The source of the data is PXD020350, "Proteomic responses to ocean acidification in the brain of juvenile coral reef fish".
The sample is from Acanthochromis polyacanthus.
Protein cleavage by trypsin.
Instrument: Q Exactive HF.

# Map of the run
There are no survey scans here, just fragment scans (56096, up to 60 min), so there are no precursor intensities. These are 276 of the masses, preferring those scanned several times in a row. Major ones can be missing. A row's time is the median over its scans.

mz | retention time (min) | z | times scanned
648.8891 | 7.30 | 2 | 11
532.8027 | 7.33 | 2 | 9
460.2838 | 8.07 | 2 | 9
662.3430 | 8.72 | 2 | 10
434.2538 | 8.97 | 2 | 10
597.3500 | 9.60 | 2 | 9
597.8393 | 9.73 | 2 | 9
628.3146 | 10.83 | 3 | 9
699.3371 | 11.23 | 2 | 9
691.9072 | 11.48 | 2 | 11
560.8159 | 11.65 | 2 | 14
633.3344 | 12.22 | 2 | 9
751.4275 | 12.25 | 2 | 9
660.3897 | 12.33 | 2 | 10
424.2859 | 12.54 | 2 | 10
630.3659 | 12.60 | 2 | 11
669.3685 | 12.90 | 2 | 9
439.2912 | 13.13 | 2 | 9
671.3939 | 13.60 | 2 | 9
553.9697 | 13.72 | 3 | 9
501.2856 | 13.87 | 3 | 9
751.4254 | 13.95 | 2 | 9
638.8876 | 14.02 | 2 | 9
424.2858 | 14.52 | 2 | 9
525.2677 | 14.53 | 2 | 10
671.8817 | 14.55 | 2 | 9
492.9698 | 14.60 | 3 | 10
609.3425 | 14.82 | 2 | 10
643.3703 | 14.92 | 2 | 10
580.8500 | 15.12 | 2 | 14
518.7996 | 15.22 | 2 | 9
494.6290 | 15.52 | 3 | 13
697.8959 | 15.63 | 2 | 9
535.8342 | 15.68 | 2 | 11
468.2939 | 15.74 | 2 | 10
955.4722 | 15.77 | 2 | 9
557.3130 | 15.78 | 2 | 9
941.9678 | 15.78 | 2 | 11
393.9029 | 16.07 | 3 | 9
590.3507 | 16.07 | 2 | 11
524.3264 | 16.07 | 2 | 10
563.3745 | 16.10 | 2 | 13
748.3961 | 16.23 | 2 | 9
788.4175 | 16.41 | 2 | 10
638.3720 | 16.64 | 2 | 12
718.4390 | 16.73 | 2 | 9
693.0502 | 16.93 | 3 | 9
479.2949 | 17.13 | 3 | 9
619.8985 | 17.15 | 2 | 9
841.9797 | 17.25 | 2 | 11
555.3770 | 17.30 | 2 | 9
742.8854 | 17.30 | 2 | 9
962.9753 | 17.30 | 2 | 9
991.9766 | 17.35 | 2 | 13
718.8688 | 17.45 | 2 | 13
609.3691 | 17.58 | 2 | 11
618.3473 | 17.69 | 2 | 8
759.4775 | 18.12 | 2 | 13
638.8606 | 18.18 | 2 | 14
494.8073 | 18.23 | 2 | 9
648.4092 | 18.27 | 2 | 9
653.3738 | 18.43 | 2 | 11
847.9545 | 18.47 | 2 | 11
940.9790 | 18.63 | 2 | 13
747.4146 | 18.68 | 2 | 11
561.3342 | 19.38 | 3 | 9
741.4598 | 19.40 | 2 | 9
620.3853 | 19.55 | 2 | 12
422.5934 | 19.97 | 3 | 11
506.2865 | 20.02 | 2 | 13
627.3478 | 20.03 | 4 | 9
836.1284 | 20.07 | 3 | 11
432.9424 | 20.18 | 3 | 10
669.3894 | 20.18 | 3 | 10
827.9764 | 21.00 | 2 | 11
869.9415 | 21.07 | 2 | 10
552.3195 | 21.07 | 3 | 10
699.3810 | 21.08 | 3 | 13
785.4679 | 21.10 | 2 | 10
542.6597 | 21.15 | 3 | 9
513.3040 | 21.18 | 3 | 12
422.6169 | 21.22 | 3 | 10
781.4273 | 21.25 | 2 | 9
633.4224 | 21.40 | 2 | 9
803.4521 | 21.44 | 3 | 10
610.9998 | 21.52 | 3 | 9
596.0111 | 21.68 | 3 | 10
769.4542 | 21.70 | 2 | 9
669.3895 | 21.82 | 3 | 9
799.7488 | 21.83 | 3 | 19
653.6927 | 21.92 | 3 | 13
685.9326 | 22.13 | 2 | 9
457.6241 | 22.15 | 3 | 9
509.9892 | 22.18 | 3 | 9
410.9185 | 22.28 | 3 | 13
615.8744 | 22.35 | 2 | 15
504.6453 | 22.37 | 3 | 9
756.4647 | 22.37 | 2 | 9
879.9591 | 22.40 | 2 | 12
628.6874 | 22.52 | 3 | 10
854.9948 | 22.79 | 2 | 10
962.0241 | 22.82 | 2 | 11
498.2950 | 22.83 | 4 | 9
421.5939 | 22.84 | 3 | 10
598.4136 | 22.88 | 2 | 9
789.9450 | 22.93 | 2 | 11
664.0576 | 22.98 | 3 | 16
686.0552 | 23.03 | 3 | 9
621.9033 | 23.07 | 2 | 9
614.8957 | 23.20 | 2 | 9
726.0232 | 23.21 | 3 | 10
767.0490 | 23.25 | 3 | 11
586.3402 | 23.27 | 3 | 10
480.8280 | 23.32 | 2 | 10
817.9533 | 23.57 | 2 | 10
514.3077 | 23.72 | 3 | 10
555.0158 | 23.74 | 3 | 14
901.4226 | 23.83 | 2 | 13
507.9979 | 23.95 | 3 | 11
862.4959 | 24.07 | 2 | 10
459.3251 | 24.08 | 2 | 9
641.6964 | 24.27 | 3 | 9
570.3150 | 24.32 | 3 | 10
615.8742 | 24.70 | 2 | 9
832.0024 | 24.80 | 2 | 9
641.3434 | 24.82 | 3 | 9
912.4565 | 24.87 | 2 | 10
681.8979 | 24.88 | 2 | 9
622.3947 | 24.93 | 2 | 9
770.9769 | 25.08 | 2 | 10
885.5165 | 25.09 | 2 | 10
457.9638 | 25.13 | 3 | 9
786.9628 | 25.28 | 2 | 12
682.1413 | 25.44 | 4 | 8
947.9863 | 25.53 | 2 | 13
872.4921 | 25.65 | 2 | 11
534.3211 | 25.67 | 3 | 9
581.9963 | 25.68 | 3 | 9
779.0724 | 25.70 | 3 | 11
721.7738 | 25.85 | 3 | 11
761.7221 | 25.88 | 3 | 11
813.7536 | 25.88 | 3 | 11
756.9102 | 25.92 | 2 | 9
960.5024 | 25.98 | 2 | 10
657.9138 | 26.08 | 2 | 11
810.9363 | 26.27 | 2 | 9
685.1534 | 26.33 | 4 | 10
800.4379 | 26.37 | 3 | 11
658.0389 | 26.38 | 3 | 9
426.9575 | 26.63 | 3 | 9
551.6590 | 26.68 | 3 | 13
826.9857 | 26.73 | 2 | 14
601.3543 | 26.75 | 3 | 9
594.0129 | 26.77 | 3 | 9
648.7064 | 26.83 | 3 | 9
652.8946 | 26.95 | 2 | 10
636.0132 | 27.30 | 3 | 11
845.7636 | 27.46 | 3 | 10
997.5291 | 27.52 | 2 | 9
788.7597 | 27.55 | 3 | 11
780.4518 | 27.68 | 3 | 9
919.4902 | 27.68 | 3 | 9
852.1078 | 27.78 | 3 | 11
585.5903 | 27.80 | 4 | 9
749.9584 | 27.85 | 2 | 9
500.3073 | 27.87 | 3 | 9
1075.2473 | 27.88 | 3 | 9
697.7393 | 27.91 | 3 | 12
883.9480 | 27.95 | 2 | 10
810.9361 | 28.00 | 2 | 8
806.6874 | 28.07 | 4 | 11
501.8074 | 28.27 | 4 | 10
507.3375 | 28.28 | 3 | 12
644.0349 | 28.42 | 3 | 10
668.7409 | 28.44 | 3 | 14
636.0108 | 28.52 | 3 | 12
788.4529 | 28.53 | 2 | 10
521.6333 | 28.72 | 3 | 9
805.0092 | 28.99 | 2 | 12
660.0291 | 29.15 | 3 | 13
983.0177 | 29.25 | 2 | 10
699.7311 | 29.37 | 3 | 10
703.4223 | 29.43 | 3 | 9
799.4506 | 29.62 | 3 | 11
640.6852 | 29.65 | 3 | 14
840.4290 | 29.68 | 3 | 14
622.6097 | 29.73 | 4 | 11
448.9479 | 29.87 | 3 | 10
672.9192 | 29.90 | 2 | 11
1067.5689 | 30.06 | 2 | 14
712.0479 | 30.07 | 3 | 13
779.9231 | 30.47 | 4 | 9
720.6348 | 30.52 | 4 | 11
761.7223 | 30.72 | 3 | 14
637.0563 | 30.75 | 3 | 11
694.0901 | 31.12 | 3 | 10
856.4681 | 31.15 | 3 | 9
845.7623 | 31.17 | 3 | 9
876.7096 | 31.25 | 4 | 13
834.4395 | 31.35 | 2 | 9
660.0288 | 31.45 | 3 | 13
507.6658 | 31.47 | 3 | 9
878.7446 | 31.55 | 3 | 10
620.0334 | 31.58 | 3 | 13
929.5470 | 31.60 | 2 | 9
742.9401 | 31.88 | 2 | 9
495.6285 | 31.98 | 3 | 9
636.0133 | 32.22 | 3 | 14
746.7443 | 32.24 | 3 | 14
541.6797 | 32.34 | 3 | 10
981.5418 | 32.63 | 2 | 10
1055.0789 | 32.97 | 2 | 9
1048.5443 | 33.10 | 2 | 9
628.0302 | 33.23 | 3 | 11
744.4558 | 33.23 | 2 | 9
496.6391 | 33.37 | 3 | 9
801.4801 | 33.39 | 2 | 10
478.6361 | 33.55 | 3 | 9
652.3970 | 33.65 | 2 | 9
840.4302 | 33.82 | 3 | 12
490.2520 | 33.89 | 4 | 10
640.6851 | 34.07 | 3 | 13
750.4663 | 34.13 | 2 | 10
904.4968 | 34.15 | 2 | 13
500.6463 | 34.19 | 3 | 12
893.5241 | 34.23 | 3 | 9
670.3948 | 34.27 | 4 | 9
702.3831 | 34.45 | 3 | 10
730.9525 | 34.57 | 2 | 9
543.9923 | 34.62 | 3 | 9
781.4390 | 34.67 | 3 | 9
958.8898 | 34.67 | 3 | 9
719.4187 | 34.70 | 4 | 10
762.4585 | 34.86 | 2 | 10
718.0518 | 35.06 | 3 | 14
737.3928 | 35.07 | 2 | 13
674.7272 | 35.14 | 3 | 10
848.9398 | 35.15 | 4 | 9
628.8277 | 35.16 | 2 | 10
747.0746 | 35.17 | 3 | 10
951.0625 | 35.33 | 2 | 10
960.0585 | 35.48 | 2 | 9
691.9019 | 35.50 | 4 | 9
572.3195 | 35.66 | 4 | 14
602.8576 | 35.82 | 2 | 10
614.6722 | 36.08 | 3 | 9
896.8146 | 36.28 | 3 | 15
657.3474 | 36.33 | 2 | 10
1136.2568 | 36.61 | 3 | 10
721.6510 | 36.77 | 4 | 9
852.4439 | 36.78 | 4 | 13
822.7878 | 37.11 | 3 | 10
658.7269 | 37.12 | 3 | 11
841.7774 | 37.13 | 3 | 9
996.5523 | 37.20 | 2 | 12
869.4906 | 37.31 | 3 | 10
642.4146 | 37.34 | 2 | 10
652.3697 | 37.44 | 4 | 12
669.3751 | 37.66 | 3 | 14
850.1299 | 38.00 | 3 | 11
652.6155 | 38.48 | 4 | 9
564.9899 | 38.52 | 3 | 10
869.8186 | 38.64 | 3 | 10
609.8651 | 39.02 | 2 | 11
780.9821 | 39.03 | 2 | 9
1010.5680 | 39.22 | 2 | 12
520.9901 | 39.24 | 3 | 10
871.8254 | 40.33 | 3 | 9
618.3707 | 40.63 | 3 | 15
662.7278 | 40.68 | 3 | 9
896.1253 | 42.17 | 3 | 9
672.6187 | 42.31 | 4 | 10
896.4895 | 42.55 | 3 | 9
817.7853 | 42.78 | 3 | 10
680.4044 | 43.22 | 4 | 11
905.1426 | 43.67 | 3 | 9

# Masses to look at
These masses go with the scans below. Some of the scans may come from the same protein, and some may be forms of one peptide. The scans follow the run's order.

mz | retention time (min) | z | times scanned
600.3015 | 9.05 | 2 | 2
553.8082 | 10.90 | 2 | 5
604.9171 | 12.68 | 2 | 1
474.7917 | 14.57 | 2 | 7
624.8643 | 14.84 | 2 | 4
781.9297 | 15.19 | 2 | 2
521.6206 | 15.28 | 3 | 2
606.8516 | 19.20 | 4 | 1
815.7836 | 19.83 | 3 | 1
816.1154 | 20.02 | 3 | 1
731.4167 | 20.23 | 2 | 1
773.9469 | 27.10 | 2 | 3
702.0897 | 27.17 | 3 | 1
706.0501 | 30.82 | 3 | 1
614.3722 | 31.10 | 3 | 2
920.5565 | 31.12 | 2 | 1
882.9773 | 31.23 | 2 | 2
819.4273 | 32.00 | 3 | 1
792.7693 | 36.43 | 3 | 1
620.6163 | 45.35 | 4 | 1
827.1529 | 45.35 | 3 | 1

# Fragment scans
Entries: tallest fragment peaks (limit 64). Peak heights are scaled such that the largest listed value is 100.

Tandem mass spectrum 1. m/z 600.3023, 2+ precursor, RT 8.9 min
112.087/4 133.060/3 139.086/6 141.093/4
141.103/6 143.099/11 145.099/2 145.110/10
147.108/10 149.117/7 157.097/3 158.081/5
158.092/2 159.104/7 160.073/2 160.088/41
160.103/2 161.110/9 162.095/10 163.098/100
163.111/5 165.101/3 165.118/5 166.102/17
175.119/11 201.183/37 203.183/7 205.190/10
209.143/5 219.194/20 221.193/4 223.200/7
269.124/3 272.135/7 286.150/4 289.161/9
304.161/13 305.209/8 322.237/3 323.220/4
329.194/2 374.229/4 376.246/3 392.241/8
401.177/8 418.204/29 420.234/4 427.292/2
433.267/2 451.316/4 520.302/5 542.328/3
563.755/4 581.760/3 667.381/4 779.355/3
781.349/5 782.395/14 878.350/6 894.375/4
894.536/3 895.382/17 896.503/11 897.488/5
First choice: [iTRAQ8plex]-SQFDERN
Est. probability: 0.99
Assigned peaks:
112.087  Imm-R-17
133.060  y1
272.135  y2-17
289.161  y2
305.209  intact tag
392.241  b1
401.177  y3-17
418.204  y3
520.302  b2
782.395  b4

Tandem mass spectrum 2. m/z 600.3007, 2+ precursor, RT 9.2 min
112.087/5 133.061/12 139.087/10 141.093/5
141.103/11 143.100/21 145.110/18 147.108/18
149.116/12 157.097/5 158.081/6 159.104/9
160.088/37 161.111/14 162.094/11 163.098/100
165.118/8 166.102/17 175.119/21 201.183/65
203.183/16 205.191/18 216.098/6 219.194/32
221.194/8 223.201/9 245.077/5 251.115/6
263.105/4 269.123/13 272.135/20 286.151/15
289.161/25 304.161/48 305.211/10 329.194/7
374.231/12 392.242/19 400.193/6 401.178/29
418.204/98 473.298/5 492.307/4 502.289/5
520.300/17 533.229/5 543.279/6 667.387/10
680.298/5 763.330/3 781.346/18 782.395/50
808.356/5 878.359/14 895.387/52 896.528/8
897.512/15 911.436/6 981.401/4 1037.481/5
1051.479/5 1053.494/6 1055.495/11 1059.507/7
The same precursor as scan 1 and at about the same time. The peaks in common include scan 1's b1, b2, b4, y1, y2 and y3.
First choice: [iTRAQ8plex]-SQFDERN
Est. probability: 0.99
Assigned peaks:
112.087  Imm-R-17
133.061  y1
272.135  y2-17
289.161  y2
305.211  intact tag
392.242  b1
400.193  y3-18
401.178  y3-17
418.204  y3
492.307  a2
502.289  b2-18
520.300  b2
533.229  y4
680.298  y5
782.395  b4
808.356  y6
911.436  b5

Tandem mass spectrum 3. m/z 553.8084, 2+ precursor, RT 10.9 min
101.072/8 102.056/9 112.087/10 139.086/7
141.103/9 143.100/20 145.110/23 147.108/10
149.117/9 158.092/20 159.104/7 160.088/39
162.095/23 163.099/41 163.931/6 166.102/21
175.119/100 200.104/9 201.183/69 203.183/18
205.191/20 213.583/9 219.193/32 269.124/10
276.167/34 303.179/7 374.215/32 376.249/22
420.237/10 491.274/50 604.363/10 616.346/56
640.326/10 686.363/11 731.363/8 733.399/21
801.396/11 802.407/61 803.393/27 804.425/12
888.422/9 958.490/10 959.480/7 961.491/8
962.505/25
First choice: [iTRAQ8plex]-ADLEAQR
Est. probability: 0.99
Assigned peaks:
101.072  Imm-Q
102.056  Imm-E
112.087  Imm-R-17
158.092  y1-17
175.119  y1
303.179  y2
374.215  y3
376.249  b1
491.274  b2
604.363  b3
616.346  y5
731.363  y6
733.399  b4
804.425  b5

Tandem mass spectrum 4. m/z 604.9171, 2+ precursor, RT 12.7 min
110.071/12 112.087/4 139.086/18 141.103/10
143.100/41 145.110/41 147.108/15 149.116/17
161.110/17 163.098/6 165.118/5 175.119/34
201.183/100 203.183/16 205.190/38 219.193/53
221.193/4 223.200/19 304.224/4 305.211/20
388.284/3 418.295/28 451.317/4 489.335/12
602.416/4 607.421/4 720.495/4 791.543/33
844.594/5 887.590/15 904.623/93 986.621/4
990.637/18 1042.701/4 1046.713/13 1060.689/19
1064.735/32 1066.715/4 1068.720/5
First choice: none found

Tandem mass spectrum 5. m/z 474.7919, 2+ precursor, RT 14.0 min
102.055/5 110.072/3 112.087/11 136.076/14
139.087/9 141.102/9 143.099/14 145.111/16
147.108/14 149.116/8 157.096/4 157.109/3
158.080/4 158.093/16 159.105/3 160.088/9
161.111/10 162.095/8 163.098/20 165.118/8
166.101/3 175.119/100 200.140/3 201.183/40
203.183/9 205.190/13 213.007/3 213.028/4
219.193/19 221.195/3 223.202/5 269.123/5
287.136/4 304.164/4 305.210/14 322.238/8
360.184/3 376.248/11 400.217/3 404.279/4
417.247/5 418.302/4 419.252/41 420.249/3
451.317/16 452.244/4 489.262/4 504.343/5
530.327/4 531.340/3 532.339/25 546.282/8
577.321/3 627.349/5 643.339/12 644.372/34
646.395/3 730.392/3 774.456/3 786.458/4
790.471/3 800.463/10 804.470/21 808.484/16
First choice: not identified

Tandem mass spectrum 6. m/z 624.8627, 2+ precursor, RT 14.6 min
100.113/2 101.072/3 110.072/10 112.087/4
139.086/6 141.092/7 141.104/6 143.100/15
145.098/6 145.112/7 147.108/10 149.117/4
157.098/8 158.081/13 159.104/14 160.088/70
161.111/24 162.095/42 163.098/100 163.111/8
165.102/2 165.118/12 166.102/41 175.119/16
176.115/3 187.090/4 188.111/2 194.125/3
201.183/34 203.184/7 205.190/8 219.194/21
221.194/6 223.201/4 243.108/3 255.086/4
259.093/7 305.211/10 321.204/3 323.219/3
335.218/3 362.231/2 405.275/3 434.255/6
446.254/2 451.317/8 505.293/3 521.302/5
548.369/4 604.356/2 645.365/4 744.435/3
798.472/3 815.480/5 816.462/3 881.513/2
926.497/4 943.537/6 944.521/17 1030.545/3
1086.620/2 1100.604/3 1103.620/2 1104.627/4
First choice: [iTRAQ8plex]-EAVATAVQR
Est. probability: 0.90
Assigned peaks:
101.072  Imm-Q
112.087  Imm-R-17
175.119  y1
305.211  intact tag
434.255  b1
505.293  b2
604.356  b3
645.365  y6
744.435  y7
815.480  y8

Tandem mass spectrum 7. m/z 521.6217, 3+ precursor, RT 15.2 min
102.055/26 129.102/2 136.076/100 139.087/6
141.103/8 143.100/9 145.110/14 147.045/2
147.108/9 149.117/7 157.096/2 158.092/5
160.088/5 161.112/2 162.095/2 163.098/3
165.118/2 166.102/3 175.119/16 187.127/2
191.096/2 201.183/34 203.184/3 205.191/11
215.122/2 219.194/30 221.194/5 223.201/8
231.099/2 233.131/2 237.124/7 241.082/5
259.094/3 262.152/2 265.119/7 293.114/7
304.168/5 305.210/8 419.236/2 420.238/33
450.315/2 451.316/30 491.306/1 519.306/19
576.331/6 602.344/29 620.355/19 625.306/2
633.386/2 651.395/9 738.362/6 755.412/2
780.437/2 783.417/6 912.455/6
First choice: [iTRAQ8plex]-DVTYEEAK[iTRAQ8plex]
Est. probability: 0.99
Assigned peaks:
102.055  Imm-E
136.076  Imm-Y
237.124  internal-TY-28
265.119  internal-TY
293.114  internal-YE
305.210  intact tag
420.238  b1
451.316  y1
491.306  a2
519.306  b2
602.344  b3-18
620.355  b3
633.386  y3-18
651.395  y3
780.437  y4
783.417  b4
912.455  b5

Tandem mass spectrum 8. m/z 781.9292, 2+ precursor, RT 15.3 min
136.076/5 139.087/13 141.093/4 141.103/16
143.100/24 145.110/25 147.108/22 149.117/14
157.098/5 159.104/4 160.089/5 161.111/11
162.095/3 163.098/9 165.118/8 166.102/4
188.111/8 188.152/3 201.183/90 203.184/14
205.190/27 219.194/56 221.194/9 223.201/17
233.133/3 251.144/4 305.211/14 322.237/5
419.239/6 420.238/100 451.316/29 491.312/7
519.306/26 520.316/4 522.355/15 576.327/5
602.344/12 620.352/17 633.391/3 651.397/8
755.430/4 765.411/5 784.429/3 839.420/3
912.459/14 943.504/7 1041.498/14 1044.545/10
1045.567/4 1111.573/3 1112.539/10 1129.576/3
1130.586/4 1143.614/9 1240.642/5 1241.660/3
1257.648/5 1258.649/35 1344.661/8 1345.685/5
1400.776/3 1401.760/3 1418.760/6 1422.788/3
Same neutral mass as scan 7, in a different charge state and at about the same time. The peaks in common include scan 7's b1, b2, b3, b5, y1 and y3.
First choice: [iTRAQ8plex]-DVTYEEAK[iTRAQ8plex]
Est. probability: 0.99
Assigned peaks:
136.076  Imm-Y
305.211  intact tag
420.238  b1
451.316  y1
491.312  a2
519.306  b2
522.355  y2
602.344  b3-18
620.352  b3
633.391  y3-18
651.397  y3
765.411  b4-18
912.459  b5
943.504  y5
1041.498  b6
1044.545  y6
1112.539  b7
1143.614  y7

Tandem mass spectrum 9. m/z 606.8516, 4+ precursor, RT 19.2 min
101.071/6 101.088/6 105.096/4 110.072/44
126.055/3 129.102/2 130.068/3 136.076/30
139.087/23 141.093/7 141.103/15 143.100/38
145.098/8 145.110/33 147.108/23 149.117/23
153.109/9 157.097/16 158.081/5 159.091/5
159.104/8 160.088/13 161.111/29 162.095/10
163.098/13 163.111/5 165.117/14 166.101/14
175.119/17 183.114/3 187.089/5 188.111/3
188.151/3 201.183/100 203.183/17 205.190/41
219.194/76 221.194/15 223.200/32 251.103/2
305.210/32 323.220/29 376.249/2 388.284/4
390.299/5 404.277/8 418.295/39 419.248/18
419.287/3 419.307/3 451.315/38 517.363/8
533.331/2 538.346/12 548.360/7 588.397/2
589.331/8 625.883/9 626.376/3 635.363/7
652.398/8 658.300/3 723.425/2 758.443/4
First choice: unknown

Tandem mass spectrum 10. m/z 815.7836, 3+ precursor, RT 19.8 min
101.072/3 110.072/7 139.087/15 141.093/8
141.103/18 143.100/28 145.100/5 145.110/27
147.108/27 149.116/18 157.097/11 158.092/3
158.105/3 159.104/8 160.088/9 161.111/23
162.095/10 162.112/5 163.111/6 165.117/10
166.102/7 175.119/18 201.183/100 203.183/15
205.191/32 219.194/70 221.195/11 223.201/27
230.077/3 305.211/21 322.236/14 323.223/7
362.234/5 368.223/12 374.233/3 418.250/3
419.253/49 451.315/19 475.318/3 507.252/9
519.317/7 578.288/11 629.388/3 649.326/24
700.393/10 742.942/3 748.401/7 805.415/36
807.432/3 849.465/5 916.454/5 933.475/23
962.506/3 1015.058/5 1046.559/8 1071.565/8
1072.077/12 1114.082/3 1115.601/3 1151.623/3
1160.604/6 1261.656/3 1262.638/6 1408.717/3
First choice: [iTRAQ8plex]-NK[iTRAQ8plex]GEFTNLQGVAASSTGR
Est. probability: 0.99
Assigned peaks:
101.072  Imm-Q
158.092  y1-17
175.119  y1
305.211  intact tag
419.253  b1
507.252  y5
519.317  b4^2+
578.288  y6
649.326  y7
700.393  b7^2+
748.401  y8
805.415  y9
916.454  y10-17
933.475  y10
1046.559  y11
1160.604  y12
1261.656  y13
1408.717  y14

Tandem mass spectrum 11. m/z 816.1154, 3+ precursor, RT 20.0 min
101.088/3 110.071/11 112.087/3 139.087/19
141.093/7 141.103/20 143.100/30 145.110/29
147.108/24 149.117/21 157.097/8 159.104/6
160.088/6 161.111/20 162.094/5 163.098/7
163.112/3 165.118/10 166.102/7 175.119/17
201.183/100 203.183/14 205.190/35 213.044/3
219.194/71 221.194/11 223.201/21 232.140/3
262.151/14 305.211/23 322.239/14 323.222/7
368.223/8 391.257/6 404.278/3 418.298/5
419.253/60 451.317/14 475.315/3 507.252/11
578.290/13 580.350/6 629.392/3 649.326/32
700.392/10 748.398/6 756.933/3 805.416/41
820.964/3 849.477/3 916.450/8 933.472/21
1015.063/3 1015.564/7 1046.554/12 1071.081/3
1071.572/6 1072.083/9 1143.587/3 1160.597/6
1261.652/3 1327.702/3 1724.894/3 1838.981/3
First choice: [iTRAQ8plex]-NK[iTRAQ8plex]GEFTNLQGVAASSTGR isolated at M+1
Est. probability: 0.99
Assigned peaks:
112.087  Imm-R-17
175.119  y1
232.140  y2
305.211  intact tag
391.257  a1
419.253  b1
507.252  y5
578.290  y6
649.326  y7
700.392  b7^2+
748.398  y8
756.933  b8^2+
805.416  y9
820.964  b9^2+
849.477  b10^2+
916.450  y10-17
933.472  y10
1046.554  y11
1143.587  y12-17
1160.597  y12
1261.652  y13

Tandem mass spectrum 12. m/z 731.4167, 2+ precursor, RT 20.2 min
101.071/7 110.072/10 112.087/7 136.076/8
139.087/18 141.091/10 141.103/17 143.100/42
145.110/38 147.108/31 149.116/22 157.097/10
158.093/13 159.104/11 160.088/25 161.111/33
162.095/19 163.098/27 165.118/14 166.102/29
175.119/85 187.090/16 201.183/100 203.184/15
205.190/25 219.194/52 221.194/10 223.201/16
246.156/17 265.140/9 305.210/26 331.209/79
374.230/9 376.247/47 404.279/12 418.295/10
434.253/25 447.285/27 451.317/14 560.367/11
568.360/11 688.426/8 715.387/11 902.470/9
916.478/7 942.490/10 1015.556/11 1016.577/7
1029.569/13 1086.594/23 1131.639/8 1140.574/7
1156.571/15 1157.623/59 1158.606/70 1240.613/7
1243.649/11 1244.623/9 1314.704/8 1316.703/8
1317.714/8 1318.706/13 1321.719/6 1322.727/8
First choice: [iTRAQ8plex]-AAIQSQLDGVR
Est. probability: 0.99
Assigned peaks:
101.071  Imm-Q
112.087  Imm-R-17
158.093  y1-17
175.119  y1
305.210  intact tag
331.209  y3
376.247  b1
447.285  b2
560.367  b3
688.426  b4
902.470  y8
1015.556  y9
1086.594  y10
1131.639  b8

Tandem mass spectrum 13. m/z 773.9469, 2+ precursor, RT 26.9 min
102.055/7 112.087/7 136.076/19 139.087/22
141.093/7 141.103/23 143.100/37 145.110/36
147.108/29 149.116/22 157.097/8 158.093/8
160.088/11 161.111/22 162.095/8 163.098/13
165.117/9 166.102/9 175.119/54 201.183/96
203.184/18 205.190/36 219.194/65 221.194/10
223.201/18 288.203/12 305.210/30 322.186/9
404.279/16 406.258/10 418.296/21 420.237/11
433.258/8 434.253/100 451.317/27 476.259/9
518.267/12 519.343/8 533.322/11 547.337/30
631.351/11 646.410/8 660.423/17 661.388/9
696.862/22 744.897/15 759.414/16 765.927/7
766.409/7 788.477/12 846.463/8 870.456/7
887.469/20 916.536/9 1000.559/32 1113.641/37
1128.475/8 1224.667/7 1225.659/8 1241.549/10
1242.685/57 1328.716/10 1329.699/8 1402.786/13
First choice: [iTRAQ8plex]-EILQQLTNQR
Est. probability: 0.99
Assigned peaks:
102.055  Imm-E
112.087  Imm-R-17
158.093  y1-17
175.119  y1
305.210  intact tag
406.258  a1
434.253  b1
518.267  y4
519.343  a2
547.337  b2
631.351  y5
660.423  b3
759.414  y6
788.477  b4
870.456  y7-17
887.469  y7
916.536  b5
1000.559  y8
1113.641  y9

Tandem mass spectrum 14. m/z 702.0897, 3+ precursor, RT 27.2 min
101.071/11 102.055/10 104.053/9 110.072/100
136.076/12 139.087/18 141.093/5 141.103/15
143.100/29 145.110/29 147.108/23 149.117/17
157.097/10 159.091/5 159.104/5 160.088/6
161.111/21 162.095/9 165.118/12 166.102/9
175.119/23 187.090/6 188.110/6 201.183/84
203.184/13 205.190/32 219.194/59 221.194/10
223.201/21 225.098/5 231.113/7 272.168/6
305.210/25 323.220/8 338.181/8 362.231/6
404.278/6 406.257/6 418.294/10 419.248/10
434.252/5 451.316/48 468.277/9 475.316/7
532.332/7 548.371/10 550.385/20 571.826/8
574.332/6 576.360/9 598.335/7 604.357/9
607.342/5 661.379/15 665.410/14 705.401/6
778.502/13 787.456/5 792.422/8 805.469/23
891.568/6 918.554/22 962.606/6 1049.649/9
First choice: [iTRAQ8plex]-TGLTQLHSALLDVK[iTRAQ8plex]
Est. probability: 0.99
Assigned peaks:
101.071  Imm-Q
110.072  Imm-H
305.210  intact tag
338.181  internal-LHS
406.257  b1
451.316  y1
548.371  a3
550.385  y2
571.826  b8^2+
576.360  b3
598.335  b9-18^2+
607.342  b9^2+
665.410  y3
778.502  y4
787.456  b5-18
805.469  b5
891.568  y5
918.554  b6
962.606  y6
1049.649  y7

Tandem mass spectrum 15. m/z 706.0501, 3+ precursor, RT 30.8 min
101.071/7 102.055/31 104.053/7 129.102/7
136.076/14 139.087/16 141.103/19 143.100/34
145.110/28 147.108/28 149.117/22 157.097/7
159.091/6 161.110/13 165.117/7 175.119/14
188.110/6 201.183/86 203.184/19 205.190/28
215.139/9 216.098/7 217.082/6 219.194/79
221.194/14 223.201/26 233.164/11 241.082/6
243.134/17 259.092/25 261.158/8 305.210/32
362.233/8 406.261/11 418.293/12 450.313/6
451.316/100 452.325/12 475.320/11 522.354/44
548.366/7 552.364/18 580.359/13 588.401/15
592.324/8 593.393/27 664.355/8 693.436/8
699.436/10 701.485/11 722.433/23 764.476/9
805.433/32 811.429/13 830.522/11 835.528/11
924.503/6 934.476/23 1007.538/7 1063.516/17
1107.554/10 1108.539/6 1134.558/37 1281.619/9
First choice: [iTRAQ8plex]-TGENVEEAFLEAAK[iTRAQ8plex]
Est. probability: 0.99
Assigned peaks:
102.055  Imm-E
305.210  intact tag
406.261  b1
451.316  y1
522.354  y2
592.324  b3
593.393  y3
722.433  y4
805.433  b5
835.528  y5
934.476  b6
1063.516  b7
1134.558  b8
1281.619  b9

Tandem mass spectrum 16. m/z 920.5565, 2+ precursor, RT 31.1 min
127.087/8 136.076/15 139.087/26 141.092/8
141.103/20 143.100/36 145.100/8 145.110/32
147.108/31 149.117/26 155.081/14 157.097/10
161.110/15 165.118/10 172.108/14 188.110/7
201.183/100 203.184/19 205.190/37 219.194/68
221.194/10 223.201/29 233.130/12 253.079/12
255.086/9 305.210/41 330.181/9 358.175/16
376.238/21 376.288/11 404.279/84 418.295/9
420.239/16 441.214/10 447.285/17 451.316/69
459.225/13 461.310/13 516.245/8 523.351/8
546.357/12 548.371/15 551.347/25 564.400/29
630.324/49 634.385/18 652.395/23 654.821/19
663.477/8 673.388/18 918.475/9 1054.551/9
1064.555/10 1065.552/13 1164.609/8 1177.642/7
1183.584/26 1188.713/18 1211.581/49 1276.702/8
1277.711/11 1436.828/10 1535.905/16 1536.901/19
First choice: [iTRAQ8plex]-VFTPEGELVLK[iTRAQ8plex]
Est. probability: 0.99
Assigned peaks:
305.210  intact tag
376.288  a1
404.279  b1
451.316  y1
523.351  a2
551.347  b2
564.400  y2
634.385  b3-18
652.395  b3
663.477  y3
1064.555  b7
1177.642  b8
1188.713  y8
1276.702  b9
1277.711  b9 M+1
1436.828  y10

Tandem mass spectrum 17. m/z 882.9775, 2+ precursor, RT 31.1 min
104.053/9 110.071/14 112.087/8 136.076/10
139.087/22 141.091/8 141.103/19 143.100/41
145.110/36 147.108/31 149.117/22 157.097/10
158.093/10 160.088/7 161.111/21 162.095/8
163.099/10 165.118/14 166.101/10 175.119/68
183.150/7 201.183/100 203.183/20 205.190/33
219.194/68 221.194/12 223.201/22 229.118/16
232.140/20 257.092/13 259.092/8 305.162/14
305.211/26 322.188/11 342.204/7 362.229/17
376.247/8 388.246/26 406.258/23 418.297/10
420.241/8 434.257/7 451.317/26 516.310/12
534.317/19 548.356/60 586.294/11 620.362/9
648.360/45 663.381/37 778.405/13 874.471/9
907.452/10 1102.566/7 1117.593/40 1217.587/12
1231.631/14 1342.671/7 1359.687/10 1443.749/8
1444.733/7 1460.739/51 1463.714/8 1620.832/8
First choice: [iTRAQ8plex]-TQNPIEDDLIFR
Est. probability: 0.99
Assigned peaks:
112.087  Imm-R-17
158.093  y1-17
175.119  y1
305.162  y2-17
305.211  intact tag
322.188  y2
342.204  internal-DLI
406.258  b1
516.310  b2-18
534.317  b2
548.356  y4
620.362  a3
648.360  b3
663.381  y5
778.405  y6
874.471  prec-17^2+
907.452  y7
1102.566  b7
1117.593  y9
1217.587  b8
1231.631  y10
1342.671  y11-17
1359.687  y11
1443.749  b10

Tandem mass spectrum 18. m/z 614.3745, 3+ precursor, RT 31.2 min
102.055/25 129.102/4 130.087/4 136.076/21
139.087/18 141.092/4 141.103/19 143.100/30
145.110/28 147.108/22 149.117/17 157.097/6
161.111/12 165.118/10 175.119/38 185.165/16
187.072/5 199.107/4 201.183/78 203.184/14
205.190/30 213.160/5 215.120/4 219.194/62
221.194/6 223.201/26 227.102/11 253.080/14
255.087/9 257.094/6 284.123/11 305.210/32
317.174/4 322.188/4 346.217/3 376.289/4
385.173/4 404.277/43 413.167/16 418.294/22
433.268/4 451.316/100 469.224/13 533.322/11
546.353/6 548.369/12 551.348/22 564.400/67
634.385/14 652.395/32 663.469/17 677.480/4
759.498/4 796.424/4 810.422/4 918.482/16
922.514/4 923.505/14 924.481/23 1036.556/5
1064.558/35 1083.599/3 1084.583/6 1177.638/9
First choice: [iTRAQ8plex]-VFTPEGELVLK[iTRAQ8plex] isolated at M+1
Est. probability: 0.99
Assigned peaks:
102.055  Imm-E
284.123  internal-PEG
305.210  intact tag
376.289  a1
385.173  internal-TPEG
404.277  b1
413.167  internal-PEGE
451.316  y1
551.348  b2
564.400  y2
634.385  b3-18
652.395  b3
663.469  y3
1036.556  a7
1064.558  b7
1177.638  b8

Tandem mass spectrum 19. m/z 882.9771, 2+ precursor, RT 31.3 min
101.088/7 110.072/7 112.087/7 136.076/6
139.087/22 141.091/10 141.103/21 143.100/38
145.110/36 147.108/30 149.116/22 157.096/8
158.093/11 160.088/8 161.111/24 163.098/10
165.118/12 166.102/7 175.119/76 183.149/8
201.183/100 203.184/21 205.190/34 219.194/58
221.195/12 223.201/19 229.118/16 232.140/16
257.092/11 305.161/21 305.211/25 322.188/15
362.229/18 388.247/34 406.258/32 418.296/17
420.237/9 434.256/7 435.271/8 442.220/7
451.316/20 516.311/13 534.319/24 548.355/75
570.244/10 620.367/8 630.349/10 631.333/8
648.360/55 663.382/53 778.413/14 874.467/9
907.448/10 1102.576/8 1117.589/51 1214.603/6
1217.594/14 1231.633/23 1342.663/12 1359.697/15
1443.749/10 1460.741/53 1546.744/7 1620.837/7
The same precursor as scan 17 and at about the same time. Recurring here: that scan's y2, y4, y5, y6, y7, y9, y10 and y11.
First choice: [iTRAQ8plex]-TQNPIEDDLIFR
Est. probability: 0.99
Assigned peaks:
112.087  Imm-R-17
158.093  y1-17
175.119  y1
229.118  internal-DL
305.161  y2-17
305.211  intact tag
322.188  y2
406.258  b1
435.271  y3
516.311  b2-18
534.319  b2
548.355  y4
570.244  internal-PIEDD
620.367  a3
630.349  b3-18
631.333  b3-17
648.360  b3
663.382  y5
778.413  y6
874.467  prec-17^2+
907.448  y7
1102.576  b7
1117.589  y9
1214.603  y10-17
1217.594  b8
1231.633  y10
1342.663  y11-17
1359.697  y11
1443.749  b10

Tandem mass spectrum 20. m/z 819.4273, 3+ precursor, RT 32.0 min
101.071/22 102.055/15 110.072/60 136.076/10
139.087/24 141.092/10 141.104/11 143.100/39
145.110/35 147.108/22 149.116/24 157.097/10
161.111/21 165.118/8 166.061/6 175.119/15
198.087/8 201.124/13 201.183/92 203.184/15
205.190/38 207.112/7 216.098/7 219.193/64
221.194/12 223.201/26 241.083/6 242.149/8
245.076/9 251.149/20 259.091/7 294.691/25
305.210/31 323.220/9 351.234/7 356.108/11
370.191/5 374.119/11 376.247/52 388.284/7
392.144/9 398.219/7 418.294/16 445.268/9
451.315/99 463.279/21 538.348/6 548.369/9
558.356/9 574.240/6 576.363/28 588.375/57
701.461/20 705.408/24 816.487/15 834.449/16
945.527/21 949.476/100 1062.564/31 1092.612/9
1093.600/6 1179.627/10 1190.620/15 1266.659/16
First choice: [iTRAQ8plex]-ASIEEDIQSSFEDLHK[iTRAQ8plex]
Est. probability: 0.99
Assigned peaks:
101.071  Imm-Q
102.055  Imm-E
110.072  Imm-H
198.087  internal-QS-18
201.124  internal-SI
216.098  internal-QS
241.083  internal-EE-18
242.149  internal-IQ
245.076  internal-ED
251.149  internal-LH
259.091  internal-EE
294.691  y2^2+
305.210  intact tag
351.234  y3^2+
356.108  internal-EED-18
374.119  internal-EED
376.247  b1
392.144  internal-FED
445.268  b2-18
451.315  y1
463.279  b2
548.369  a3
558.356  b3-18
576.363  b3
588.375  y2
701.461  y3
705.408  b4
816.487  y4
834.449  b5
945.527  y5
949.476  b6
1062.564  b7
1179.627  y7
1190.620  b8
1266.659  y8

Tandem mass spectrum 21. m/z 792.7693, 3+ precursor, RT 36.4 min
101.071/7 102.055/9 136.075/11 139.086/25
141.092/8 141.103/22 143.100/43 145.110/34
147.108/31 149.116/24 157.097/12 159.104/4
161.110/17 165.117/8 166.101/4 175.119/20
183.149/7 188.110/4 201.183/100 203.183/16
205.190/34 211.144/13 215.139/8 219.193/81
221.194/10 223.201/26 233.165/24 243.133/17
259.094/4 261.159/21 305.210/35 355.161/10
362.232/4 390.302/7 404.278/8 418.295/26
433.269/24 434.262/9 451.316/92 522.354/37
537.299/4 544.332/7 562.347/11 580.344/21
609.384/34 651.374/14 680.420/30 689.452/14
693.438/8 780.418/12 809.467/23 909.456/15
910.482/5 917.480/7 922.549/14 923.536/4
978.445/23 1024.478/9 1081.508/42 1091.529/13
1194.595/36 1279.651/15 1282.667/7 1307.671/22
First choice: [iTRAQ8plex]-QFAEEN[Deamidated]GLLFLEASAK[iTRAQ8plex]
Est. probability: 0.99
Assigned peaks:
101.071  Imm-Q
102.055  Imm-E
305.210  intact tag
433.269  b1
451.316  y1
522.354  y2
580.344  b2
609.384  y3
651.374  b3
680.420  y4
780.418  b4
809.467  y5
909.456  b5
922.549  y6
1024.478  b6
1081.508  b7
1194.595  b8
1307.671  b9

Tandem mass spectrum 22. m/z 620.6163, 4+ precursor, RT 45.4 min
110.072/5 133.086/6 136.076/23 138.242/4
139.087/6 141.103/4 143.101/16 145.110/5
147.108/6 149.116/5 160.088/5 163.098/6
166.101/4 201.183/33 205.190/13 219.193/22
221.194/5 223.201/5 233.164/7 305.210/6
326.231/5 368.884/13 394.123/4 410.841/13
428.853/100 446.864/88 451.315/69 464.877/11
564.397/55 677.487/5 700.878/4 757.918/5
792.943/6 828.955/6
First choice: [iTRAQ8plex]-ERPPNPIEYLAAFLLK[iTRAQ8plex]
Est. probability: 0.75
Assigned peaks:
136.076  Imm-Y
451.315  y1
564.397  y2
677.487  y3
700.878  b9^2+
792.943  b11^2+

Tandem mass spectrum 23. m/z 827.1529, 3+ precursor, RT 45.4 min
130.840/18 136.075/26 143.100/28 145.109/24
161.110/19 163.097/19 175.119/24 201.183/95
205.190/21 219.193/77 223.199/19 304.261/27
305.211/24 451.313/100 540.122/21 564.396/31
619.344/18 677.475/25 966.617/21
First choice: [iTRAQ8plex]-ERPPNPIEYLAAFLLK[iTRAQ8plex]
Est. probability: 0.90
Assigned peaks:
136.075  Imm-Y
305.211  intact tag
451.313  y1
564.396  y2
619.344  b8^2+
677.475  y3
966.617  y6

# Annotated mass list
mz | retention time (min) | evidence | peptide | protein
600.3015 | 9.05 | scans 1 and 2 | [iTRAQ8plex]-SQFDERN | Protein dpy-30 homolog (A0A3Q1ERM3)
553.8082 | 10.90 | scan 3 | [iTRAQ8plex]-ADLEAQR | Ras-related protein Rab-14 (A0A3Q1G922)
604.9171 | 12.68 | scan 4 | unassigned | -
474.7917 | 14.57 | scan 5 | unassigned | -
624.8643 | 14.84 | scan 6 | [iTRAQ8plex]-EAVATAVQR | Exocyst complex component 3 (A0A3Q1EPG3)
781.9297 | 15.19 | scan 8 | [iTRAQ8plex]-DVTYEEAK[iTRAQ8plex] | Ras-related protein Rab-14 (A0A3Q1G922)
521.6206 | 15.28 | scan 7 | [iTRAQ8plex]-DVTYEEAK[iTRAQ8plex] | Ras-related protein Rab-14 (A0A3Q1G922)
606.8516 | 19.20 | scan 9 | unassigned | -
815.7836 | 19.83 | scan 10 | [iTRAQ8plex]-NK[iTRAQ8plex]GEFTNLQGVAASSTGR | Tripartite motif-containing protein 2 (A0A3Q1EMC4)
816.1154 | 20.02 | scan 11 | [iTRAQ8plex]-NK[iTRAQ8plex]GEFTNLQGVAASSTGR isolated at M+1 | Tripartite motif-containing protein 2 (A0A3Q1EMC4)
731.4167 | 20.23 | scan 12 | [iTRAQ8plex]-AAIQSQLDGVR | Exocyst complex component 3 (A0A3Q1EPG3)
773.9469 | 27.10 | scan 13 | [iTRAQ8plex]-EILQQLTNQR | Tripartite motif-containing protein 2 (A0A3Q1EMC4)
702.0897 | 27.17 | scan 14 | [iTRAQ8plex]-TGLTQLHSALLDVK[iTRAQ8plex] | Exocyst complex component 3 (A0A3Q1EPG3)
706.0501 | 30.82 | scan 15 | [iTRAQ8plex]-TGENVEEAFLEAAK[iTRAQ8plex] | a variant or close relative of Ras-related protein Rab-14 (A0A3Q1G922)
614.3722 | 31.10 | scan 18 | [iTRAQ8plex]-VFTPEGELVLK[iTRAQ8plex] isolated at M+1 | Tripartite motif-containing protein 2 (A0A3Q1EMC4)
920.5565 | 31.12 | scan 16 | [iTRAQ8plex]-VFTPEGELVLK[iTRAQ8plex] | Tripartite motif-containing protein 2 (A0A3Q1EMC4)
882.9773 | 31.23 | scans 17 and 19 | [iTRAQ8plex]-TQNPIEDDLIFR | Tripartite motif-containing protein 2 (A0A3Q1EMC4)
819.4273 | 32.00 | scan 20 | [iTRAQ8plex]-ASIEEDIQSSFEDLHK[iTRAQ8plex] | Tripartite motif-containing protein 2 (A0A3Q1EMC4)
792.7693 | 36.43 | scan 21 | [iTRAQ8plex]-QFAEEN[Deamidated]GLLFLEASAK[iTRAQ8plex] | Ras-related protein Rab-14 (A0A3Q1G922)
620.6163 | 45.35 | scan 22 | [iTRAQ8plex]-ERPPNPIEYLAAFLLK[iTRAQ8plex] (uncertain) | Protein dpy-30 homolog (A0A3Q1ERM3), if the peptide is right
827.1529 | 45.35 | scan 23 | [iTRAQ8plex]-ERPPNPIEYLAAFLLK[iTRAQ8plex] | Protein dpy-30 homolog (A0A3Q1ERM3)

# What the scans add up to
- Scans 1, 2 and 23: 2 peptides of Protein dpy-30 homolog (A0A3Q1ERM3). These scans cover residues 75-90 and 93-99 of its 99 residues. Scan 22 may belong here too.
- Scans 3, 7, 8, 15 and 21: 4 peptides of Ras-related protein Rab-14 (A0A3Q1G922) or of its close relatives.
- Scans 6, 12 and 14: 3 peptides of Exocyst complex component 3 (A0A3Q1EPG3). These scans cover residues 41-49 and 83-107 of its 782 residues.
- Scans 10, 11, 13, 16, 17, 18, 19 and 20: 5 peptides of Tripartite motif-containing protein 2 (A0A3Q1EMC4). These scans cover residues 56-81, 328-339, 346-363 and 512-522 of its 608 residues.